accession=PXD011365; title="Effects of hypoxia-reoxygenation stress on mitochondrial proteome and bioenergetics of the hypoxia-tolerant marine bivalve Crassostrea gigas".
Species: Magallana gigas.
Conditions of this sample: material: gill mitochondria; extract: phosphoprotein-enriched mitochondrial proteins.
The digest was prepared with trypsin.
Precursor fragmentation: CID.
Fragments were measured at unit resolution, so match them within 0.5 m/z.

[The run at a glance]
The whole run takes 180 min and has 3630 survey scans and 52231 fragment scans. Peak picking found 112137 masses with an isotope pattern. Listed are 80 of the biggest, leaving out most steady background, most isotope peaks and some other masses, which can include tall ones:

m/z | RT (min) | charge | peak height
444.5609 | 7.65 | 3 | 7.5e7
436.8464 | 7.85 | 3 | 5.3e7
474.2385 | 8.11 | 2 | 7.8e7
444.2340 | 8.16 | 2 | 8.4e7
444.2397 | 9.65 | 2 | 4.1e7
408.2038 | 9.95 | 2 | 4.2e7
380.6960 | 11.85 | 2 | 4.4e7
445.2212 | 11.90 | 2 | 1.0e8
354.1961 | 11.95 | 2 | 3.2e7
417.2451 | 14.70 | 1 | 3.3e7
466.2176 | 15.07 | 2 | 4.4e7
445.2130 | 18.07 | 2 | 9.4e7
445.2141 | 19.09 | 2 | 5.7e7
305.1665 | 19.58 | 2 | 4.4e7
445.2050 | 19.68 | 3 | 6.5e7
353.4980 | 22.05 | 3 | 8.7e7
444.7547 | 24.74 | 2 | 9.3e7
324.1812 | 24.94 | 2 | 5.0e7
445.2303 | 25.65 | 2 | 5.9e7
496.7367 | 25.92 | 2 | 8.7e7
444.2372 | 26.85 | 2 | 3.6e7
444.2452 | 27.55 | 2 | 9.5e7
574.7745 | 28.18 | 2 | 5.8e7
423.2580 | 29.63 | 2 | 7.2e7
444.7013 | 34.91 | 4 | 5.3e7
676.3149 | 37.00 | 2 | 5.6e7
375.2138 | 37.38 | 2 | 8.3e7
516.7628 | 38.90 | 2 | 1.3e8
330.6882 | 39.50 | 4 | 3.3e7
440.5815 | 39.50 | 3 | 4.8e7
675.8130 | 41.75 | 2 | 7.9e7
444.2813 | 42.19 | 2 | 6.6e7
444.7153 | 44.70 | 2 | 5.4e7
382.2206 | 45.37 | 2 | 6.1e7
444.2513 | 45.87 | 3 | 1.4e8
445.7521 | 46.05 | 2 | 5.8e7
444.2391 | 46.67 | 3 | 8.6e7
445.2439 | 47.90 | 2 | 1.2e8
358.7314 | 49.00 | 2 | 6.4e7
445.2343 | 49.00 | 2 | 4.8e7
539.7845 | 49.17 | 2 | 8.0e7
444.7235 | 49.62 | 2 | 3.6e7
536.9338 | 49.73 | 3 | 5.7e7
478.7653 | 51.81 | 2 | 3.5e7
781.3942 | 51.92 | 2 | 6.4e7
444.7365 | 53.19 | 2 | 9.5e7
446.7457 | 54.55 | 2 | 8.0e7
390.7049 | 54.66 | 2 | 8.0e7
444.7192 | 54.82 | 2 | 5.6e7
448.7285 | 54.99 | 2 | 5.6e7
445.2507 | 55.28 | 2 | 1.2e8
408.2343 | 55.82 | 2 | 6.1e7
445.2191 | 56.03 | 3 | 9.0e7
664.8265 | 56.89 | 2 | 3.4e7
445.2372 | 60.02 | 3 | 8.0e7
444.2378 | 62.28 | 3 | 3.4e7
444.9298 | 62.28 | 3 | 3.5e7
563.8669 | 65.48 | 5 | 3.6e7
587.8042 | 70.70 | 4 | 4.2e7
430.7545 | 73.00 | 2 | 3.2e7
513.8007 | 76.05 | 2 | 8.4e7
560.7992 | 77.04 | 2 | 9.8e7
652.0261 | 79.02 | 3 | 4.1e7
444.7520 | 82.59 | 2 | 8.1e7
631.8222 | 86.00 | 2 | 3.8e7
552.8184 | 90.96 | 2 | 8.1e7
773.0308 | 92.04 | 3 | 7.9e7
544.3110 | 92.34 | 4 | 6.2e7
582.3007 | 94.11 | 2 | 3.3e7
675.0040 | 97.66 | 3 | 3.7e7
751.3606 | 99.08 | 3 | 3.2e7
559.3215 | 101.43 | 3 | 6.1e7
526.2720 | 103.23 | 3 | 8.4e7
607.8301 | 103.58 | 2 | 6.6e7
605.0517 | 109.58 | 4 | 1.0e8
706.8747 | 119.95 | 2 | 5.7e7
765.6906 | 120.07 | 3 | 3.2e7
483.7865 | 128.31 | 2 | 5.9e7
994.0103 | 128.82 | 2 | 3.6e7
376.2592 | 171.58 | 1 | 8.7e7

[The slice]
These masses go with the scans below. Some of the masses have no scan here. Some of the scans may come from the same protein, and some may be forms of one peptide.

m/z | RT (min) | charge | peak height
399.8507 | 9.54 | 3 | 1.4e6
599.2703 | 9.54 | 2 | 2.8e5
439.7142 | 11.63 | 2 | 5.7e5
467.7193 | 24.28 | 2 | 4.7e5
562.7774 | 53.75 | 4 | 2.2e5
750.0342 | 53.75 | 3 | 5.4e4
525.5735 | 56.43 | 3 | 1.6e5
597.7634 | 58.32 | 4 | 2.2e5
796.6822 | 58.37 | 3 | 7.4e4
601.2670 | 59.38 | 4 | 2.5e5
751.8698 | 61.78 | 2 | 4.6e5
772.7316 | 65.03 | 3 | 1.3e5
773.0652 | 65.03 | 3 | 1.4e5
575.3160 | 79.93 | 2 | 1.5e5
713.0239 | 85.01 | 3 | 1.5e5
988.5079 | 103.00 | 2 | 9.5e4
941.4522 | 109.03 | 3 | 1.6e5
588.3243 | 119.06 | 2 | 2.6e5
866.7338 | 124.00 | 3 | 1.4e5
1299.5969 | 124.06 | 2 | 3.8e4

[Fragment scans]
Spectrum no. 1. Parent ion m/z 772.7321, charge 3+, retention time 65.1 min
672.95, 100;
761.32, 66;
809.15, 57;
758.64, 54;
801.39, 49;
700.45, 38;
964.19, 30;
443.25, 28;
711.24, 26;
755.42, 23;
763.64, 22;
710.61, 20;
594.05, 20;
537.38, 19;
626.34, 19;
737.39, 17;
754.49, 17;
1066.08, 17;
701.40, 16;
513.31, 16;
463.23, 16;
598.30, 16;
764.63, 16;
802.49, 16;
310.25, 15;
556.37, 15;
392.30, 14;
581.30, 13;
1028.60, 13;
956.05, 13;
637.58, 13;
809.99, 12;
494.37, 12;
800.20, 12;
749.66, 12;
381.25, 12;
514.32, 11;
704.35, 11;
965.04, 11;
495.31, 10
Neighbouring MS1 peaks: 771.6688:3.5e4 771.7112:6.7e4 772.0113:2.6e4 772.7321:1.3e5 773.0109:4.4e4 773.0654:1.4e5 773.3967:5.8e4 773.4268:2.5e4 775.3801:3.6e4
Putative peptide: AAVRPGQMVYISNQTPNVQDK - very likely
Labelled peaks:
700.45  y6
801.39  y7
704.35  y12^2+
537.38  b10^2+
594.05  b11^2+
637.58  b12^2+
758.64  b14^2+
809.15  b15^2+
964.19  b18^2+
381.25  b4-NH3
701.40  y6 isotope
802.49  y7 isotope

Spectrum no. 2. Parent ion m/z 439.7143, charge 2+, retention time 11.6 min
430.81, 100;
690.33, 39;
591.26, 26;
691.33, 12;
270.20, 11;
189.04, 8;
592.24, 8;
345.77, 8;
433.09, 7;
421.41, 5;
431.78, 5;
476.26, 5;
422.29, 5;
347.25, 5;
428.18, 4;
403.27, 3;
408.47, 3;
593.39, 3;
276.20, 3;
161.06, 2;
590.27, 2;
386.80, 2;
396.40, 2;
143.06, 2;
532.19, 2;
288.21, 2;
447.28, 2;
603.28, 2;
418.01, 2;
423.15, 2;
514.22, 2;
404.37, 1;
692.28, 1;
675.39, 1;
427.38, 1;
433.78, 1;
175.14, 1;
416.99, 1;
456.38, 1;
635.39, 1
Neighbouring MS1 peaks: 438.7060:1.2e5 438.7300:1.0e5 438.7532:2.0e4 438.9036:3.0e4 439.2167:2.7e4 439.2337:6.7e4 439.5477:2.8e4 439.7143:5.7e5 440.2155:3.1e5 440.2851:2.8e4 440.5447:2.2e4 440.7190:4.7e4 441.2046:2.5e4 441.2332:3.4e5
Putative peptide: STVDEATR - near certain
Labelled peaks:
175.14  y1
276.20  y2
347.25  y3
476.26  y4
591.26  y5
690.33  y6
345.77  y6^2+
396.40  y7^2+
189.04  b2
403.27  b4
532.19  b5
603.28  b6
270.20  b3-H2O
161.06  a2
430.81  precursor-H2O^2+
592.24  y5 isotope
691.33  y6 isotope

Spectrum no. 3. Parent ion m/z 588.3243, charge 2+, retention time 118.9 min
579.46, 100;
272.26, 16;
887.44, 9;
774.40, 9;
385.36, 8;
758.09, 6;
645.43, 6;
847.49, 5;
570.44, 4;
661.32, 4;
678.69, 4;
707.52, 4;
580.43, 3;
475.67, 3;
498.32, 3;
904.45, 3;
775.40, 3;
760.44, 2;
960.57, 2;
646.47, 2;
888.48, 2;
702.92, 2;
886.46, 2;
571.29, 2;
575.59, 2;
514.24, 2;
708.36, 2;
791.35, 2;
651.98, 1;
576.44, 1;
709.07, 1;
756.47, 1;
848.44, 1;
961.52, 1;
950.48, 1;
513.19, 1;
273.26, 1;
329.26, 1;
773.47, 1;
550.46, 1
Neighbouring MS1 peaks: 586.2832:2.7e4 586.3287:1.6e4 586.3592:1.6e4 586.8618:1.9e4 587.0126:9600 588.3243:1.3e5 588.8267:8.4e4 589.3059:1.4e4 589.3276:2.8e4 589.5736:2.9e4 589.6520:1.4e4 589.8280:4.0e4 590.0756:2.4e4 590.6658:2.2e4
Putative peptide: unassigned

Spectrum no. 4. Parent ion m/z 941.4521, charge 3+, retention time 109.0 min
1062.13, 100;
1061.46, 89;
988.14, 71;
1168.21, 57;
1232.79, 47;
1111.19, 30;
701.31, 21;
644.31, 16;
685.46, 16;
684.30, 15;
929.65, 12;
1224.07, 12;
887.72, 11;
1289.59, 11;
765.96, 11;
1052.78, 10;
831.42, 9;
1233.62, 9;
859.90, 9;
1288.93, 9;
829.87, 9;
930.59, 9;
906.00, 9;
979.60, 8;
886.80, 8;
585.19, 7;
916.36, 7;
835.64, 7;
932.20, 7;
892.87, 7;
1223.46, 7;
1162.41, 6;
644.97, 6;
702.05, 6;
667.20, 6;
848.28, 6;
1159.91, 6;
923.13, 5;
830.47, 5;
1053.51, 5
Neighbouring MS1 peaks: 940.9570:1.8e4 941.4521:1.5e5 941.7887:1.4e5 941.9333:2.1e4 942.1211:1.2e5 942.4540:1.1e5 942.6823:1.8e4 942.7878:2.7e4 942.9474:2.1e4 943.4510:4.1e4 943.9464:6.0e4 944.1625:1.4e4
Putative peptide: MNIENVFSNDQENPTFEKPVINSR - near certain
Labelled peaks:
685.46  y6
644.31  y11^2+
765.96  y13^2+
829.87  y14^2+
887.72  y15^2+
988.14  y17^2+
1061.46  y18^2+
1111.19  y19^2+
1168.21  y20^2+
1232.79  y21^2+
1289.59  y22^2+
859.90  y22^3+
848.28  b7
585.19  b5-NH3
684.30  b6-NH3
831.42  b7-NH3
701.31  b6 or y12^2+

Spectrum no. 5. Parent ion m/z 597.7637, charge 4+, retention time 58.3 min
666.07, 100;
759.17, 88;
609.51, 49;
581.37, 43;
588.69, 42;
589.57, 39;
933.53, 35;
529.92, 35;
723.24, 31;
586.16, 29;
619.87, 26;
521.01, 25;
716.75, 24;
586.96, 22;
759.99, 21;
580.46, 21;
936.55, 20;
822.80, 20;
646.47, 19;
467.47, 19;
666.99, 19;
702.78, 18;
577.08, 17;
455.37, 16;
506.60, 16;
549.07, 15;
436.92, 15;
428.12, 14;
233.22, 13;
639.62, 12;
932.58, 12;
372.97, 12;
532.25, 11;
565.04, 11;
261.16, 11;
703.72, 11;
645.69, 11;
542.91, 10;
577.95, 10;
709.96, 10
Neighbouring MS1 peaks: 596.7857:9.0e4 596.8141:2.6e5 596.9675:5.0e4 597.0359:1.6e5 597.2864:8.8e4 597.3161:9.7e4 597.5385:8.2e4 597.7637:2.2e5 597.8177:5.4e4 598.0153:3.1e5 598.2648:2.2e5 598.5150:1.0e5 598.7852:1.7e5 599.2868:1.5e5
Putative peptide: NKEC(cam)PDQWLDRDDTC(cam)PNPK - very likely
Labelled peaks:
455.37  y4
609.51  y10^2+
666.07  y11^2+
759.17  y12^2+
822.80  y13^2+
549.07  y13^3+
619.87  y15^3+
532.25  b4
372.97  b6^2+
436.92  b7^2+
529.92  b8^2+
586.16  b9^2+ or b14-H2O^3+

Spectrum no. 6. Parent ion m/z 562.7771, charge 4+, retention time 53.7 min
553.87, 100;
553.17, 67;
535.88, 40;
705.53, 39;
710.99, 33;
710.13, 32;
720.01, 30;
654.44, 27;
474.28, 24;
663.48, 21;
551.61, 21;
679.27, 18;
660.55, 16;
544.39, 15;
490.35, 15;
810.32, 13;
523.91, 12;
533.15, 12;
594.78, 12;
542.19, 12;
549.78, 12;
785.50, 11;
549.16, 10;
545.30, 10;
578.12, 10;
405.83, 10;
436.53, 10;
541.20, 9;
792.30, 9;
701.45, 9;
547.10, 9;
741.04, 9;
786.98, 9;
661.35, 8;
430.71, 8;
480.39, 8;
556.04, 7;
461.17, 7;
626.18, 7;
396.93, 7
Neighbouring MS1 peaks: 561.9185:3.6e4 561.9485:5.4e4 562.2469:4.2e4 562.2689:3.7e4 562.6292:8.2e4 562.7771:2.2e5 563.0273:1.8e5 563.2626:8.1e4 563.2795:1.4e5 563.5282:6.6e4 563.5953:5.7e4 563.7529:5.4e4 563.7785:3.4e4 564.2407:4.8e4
Putative peptide: LRHEDTNLASSTIMTESSQK - very likely
Labelled peaks:
578.12  y5
679.27  y6
810.32  y7
405.83  y7^2+
556.04  y10^2+
490.35  b8^2+
663.48  b12^2+
720.01  b13^2+
480.39  b13^3+
785.50  b14^2+
792.30  y7-H2O
626.18  y12-H2O^2+
710.99  b13-H2O^2+

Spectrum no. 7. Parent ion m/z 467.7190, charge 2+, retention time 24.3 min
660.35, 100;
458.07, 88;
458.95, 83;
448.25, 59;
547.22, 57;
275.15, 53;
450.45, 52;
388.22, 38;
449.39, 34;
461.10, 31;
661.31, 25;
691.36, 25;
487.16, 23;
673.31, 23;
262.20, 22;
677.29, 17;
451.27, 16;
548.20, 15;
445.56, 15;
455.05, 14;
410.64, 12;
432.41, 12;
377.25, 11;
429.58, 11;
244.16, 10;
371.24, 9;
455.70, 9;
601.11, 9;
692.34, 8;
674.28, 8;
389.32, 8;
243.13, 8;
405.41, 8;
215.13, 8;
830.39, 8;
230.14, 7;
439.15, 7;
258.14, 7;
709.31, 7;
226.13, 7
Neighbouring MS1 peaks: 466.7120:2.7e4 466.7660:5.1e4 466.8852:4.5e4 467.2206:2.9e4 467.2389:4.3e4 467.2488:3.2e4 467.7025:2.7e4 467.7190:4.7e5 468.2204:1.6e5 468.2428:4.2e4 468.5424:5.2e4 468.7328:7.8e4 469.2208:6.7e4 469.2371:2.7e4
Putative peptide: NC(cam)LVADDK - near certain
Labelled peaks:
262.20  y2
377.25  y3
448.25  y4
547.22  y5
660.35  y6
275.15  b2
388.22  b3
487.16  b4
673.31  b6
244.16  y2-H2O
258.14  b2-NH3
371.24  b3-NH3
389.32  b3 isotope
548.20  y5 isotope
661.31  y6 isotope
674.28  b6 isotope

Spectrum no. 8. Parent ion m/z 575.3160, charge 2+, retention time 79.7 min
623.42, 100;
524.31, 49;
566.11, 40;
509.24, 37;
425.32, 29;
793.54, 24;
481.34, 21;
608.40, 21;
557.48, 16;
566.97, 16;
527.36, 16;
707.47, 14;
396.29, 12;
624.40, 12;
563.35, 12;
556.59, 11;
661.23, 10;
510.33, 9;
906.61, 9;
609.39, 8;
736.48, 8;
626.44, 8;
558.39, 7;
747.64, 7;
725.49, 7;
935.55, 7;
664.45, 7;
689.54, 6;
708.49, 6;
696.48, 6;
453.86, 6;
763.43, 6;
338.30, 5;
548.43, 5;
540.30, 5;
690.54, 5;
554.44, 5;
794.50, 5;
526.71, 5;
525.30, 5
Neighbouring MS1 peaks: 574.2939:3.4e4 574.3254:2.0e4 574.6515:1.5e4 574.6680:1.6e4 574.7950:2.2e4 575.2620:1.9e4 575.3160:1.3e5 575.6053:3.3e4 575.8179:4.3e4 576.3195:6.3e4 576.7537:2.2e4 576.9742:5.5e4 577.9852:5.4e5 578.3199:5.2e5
Putative peptide: ENLGIVVSYR - near certain
Labelled peaks:
338.30  y2
425.32  y3
524.31  y4
623.42  y5
736.48  y6
793.54  y7
906.61  y8
453.86  y8^2+
527.36  b5
626.44  b6
725.49  b7
396.29  b4-H2O
608.40  b6-H2O
707.47  b7-H2O
566.11  precursor-H2O^2+
525.30  y4 isotope
624.40  y5 isotope

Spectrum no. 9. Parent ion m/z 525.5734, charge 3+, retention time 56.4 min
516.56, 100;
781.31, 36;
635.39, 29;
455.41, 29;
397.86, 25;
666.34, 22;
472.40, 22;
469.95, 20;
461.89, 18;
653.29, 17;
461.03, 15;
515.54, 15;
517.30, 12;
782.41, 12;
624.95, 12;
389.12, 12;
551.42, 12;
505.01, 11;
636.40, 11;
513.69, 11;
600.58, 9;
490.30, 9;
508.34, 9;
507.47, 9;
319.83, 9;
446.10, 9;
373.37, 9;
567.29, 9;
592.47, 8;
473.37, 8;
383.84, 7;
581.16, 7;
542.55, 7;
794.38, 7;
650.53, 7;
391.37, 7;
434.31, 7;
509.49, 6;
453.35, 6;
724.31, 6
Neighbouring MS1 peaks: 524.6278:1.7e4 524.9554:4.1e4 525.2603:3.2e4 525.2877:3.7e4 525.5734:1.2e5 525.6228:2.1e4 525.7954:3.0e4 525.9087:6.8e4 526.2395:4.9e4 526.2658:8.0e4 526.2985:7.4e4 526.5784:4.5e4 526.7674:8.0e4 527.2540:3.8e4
Putative peptide: NDHSIVQGADFDEK - near certain
Labelled peaks:
653.29  y5
724.31  y6
781.31  y7
455.41  y8^2+
505.01  y9^2+
567.29  b5
666.34  b6
794.38  b7
397.86  b7^2+
461.89  b9^2+
650.53  b12^2+
782.41  y7 isotope

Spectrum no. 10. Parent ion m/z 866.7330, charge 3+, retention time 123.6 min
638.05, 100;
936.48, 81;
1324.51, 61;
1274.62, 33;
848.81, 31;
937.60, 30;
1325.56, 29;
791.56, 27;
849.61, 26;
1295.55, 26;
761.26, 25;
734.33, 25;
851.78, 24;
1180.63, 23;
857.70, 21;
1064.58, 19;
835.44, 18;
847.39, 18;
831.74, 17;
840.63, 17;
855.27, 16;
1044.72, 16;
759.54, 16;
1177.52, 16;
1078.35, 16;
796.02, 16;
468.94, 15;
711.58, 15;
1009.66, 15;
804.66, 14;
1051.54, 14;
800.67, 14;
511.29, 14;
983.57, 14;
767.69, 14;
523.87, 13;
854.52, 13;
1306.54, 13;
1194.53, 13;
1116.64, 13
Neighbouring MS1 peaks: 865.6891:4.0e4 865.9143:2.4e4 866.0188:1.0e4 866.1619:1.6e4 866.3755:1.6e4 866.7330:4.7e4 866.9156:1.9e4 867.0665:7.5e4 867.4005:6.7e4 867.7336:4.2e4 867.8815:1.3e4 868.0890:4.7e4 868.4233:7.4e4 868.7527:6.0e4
Putative peptide: C(cam)SVAEIDSEEGFPIQPSQIGFC(cam)K - very likely
Labelled peaks:
511.29  y4
936.48  y8
468.94  y8^2+
1064.58  y9
1274.62  y11
638.05  y11^2+
804.66  y14^2+
1324.51  b12
767.69  b14^2+
831.74  b15^2+
1044.72  b19^2+
734.33  y6-H2O
1306.54  b12-H2O
711.58  y12^2+ or b13^2+
1177.52  y10 or b11
937.60  y8 isotope
1325.56  b12 isotope

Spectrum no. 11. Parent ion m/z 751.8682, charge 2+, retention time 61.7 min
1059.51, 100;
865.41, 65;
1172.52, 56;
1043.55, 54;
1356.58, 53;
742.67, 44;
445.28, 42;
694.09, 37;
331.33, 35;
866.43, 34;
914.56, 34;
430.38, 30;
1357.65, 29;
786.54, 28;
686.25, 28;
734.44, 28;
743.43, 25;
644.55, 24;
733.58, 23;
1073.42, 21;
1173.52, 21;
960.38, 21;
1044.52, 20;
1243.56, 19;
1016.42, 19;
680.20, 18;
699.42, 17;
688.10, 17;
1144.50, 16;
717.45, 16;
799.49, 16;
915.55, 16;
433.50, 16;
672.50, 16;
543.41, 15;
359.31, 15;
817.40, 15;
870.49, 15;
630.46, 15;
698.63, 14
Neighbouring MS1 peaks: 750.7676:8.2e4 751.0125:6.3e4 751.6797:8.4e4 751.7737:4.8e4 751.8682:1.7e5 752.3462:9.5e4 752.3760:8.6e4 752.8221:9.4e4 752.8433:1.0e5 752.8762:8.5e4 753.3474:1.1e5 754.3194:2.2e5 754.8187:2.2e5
Putative peptide: none found

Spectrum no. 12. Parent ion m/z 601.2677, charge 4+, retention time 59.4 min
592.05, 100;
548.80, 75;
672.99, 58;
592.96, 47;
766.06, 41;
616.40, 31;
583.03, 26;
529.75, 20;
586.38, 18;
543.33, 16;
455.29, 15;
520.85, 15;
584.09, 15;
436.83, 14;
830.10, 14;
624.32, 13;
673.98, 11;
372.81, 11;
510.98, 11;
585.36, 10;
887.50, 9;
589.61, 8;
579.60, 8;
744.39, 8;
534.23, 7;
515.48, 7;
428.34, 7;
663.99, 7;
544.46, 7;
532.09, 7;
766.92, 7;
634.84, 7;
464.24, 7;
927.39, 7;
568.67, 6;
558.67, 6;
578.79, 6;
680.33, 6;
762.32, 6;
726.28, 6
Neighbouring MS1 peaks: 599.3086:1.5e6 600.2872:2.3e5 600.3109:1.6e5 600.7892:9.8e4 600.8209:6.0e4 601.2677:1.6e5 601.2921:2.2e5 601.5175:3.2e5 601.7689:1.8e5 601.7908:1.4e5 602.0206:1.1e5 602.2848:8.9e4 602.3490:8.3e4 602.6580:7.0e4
Putative peptide: NKEC(cam)PDQWLDRDDTC(pam)PNPK - long shot
Labelled peaks:
455.29  y4
616.40  y10^2+
672.99  y11^2+
766.06  y12^2+
510.98  y12^3+
830.10  y13^2+
624.32  y15^3+
532.09  b4
744.39  b6
436.83  b7^2+
529.75  b8^2+
586.38  b9^2+
726.28  b6-H2O
372.81  b6^2+ or y9^3+
592.05  y14^3+ or b14^3+
887.50  y14^2+ or b14^2+

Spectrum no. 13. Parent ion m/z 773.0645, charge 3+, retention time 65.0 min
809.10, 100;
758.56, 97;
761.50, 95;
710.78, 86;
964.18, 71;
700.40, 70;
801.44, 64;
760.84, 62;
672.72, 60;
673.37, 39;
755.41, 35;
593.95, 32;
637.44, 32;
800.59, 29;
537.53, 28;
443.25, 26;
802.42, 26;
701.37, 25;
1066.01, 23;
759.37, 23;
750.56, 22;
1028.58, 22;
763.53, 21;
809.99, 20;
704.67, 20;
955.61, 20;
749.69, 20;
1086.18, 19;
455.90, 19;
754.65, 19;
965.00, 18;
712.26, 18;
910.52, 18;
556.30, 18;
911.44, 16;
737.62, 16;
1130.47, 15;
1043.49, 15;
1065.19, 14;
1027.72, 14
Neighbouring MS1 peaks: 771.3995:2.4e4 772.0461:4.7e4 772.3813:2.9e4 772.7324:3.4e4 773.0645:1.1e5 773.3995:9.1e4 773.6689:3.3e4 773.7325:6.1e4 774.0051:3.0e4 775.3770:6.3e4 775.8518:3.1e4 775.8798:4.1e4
Putative peptide: AAVRPGQMVYISNQTPNVQDK selected as M+1 - very likely
Labelled peaks:
700.40  y6
801.44  y7
1043.49  y9
1130.47  y10
910.52  b9
455.90  b9^2+
537.53  b10^2+
593.95  b11^2+
637.44  b12^2+
758.56  b14^2+
809.10  b15^2+
964.18  b18^2+
701.37  y6 isotope
802.42  y7 isotope

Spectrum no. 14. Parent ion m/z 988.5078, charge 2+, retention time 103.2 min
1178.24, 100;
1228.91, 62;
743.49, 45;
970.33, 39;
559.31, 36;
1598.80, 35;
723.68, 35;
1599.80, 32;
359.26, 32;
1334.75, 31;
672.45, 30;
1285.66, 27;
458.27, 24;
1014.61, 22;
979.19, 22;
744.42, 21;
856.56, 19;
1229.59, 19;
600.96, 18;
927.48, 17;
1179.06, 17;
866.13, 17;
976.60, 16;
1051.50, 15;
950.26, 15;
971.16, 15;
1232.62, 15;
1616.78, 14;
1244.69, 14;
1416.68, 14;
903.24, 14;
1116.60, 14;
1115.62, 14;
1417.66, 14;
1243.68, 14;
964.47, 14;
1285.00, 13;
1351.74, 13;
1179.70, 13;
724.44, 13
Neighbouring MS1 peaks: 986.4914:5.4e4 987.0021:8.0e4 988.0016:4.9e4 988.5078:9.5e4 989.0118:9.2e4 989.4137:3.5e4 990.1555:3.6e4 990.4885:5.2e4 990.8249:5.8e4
Putative peptide: SSVDDEVQTSAIALTVPSR selected as M+1 - near certain
Labelled peaks:
359.26  y3
458.27  y4
559.31  y5
672.45  y6
743.49  y7
856.56  y8
927.48  y9
1014.61  y10
1115.62  y11
1243.68  y12
1232.62  b12
1416.68  b14
1616.78  b16
1285.66  b13-H2O
1598.80  b16-H2O
979.19  precursor-H2O^2+
744.42  y7 isotope
1417.66  b14 isotope
1599.80  b16-H2O isotope

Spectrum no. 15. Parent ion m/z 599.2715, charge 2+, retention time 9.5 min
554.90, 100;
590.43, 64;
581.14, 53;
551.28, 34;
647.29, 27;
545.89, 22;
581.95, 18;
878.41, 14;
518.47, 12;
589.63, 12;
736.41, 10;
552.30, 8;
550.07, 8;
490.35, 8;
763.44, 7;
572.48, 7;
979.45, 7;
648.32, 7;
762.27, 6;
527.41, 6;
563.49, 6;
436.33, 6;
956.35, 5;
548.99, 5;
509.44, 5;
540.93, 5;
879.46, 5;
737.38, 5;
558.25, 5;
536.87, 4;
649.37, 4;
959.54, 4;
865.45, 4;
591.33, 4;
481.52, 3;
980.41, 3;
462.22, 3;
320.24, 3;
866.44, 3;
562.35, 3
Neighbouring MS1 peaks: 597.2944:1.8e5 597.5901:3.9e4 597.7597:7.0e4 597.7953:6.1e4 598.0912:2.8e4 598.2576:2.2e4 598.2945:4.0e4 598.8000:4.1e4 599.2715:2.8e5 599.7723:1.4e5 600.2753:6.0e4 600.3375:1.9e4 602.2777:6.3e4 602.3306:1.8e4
Putative peptide: LKGHDPDDTEA - near certain
Labelled peaks:
320.24  y3
647.29  y6
762.27  y7
956.35  y9
436.33  b4
551.28  b5
648.32  b6
763.44  b7
878.41  b8
979.45  b9
554.90  b10^2+
545.89  b10-H2O^2+
590.43  precursor-H2O^2+
552.30  b5 isotope
879.46  b8 isotope
980.41  b9 isotope

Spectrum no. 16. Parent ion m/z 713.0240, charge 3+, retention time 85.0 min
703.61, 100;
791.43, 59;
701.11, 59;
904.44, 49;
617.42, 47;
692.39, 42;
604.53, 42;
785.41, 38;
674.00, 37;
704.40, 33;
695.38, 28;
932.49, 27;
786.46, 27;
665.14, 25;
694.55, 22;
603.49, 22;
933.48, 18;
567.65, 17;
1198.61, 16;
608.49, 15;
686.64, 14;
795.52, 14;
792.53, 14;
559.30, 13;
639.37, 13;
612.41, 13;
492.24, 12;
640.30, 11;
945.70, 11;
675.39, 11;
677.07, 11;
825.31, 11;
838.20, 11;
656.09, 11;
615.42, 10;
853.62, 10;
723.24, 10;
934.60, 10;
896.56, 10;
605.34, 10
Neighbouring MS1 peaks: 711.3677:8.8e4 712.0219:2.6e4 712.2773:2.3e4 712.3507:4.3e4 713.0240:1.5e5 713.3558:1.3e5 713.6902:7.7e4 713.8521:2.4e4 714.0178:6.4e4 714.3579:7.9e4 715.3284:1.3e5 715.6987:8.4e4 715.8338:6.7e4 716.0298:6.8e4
Putative peptide: YYHGESIAVNVLVDNNTTK - near certain
Labelled peaks:
692.39  y6
791.43  y7
904.44  y8
701.11  y13^2+
604.53  y17^3+
567.65  b10^2+
617.42  b11^2+
674.00  b12^2+
838.20  b15^2+
945.70  b17^2+
675.39  y6-NH3
792.53  y7 isotope

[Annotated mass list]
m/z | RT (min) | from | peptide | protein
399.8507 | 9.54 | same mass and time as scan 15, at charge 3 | LKGHDPDDTEA | Beta-arrestin-1 (K1QR59)
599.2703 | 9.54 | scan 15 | LKGHDPDDTEA | Beta-arrestin-1 (K1QR59)
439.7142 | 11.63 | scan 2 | STVDEATR | Odr-4-like protein (K1PTL4)
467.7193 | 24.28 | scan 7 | NC(cam)LVADDK | Hepatocyte growth factor receptor (A0A8W8LLR9)
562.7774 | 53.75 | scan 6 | LRHEDTNLASSTIMTESSQK | Beta-arrestin-1 (K1QR59)
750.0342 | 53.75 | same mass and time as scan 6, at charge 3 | LRHEDTNLASSTIMTESSQK | Beta-arrestin-1 (K1QR59)
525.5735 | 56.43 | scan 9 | NDHSIVQGADFDEK | Hepatocyte growth factor receptor (A0A8W8LLR9)
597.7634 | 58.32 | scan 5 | NKEC(cam)PDQWLDRDDTC(cam)PNPK | Hepatocyte growth factor receptor (A0A8W8LLR9)
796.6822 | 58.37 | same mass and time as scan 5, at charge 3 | NKEC(cam)PDQWLDRDDTC(cam)PNPK | Hepatocyte growth factor receptor (A0A8W8LLR9)
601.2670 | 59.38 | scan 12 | NKEC(cam)PDQWLDRDDTC(pam)PNPK (only a guess) | Hepatocyte growth factor receptor (A0A8W8LLR9), if the peptide is right
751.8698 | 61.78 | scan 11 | unknown | -
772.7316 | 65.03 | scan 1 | AAVRPGQMVYISNQTPNVQDK | Low-density lipoprotein receptor-related protein 4 (A0A8W8JX72)
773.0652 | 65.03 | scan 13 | AAVRPGQMVYISNQTPNVQDK selected as M+1 | Low-density lipoprotein receptor-related protein 4 (A0A8W8JX72)
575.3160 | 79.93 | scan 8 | ENLGIVVSYR | Beta-arrestin-1 (K1QR59)
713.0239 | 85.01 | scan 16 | YYHGESIAVNVLVDNNTTK | Beta-arrestin-1 (K1QR59)
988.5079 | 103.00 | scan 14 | SSVDDEVQTSAIALTVPSR selected as M+1 | Low-density lipoprotein receptor-related protein 4 (A0A8W8JX72)
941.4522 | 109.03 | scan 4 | MNIENVFSNDQENPTFEKPVINSR | Hepatocyte growth factor receptor (A0A8W8LLR9)
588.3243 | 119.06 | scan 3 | unknown | -
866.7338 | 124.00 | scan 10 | C(cam)SVAEIDSEEGFPIQPSQIGFC(cam)K | Beta-arrestin-1 (K1QR59)
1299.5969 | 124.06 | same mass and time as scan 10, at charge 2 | C(cam)SVAEIDSEEGFPIQPSQIGFC(cam)K | Beta-arrestin-1 (K1QR59)

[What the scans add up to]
- Scans 1, 13 and 14: 2 peptides of Low-density lipoprotein receptor-related protein 4 (A0A8W8JX72, Magallana gigas). These scans cover residues 809-827 and 903-923 of its 1618 residues.
- Scans 4, 5, 7 and 9: 4 peptides of Hepatocyte growth factor receptor (A0A8W8LLR9, Magallana gigas). These scans cover residues 1-24, 237-250, 766-784 and 1408-1415 of its 1570 residues. Scan 12 may belong here too.
- Scans 6, 8, 10, 15 and 16: 5 peptides of Beta-arrestin-1 (CGI_10017761, K1QR59, Magallana gigas). These scans cover residues 213-231, 256-278, 301-330 and 409-419 of its 419 residues.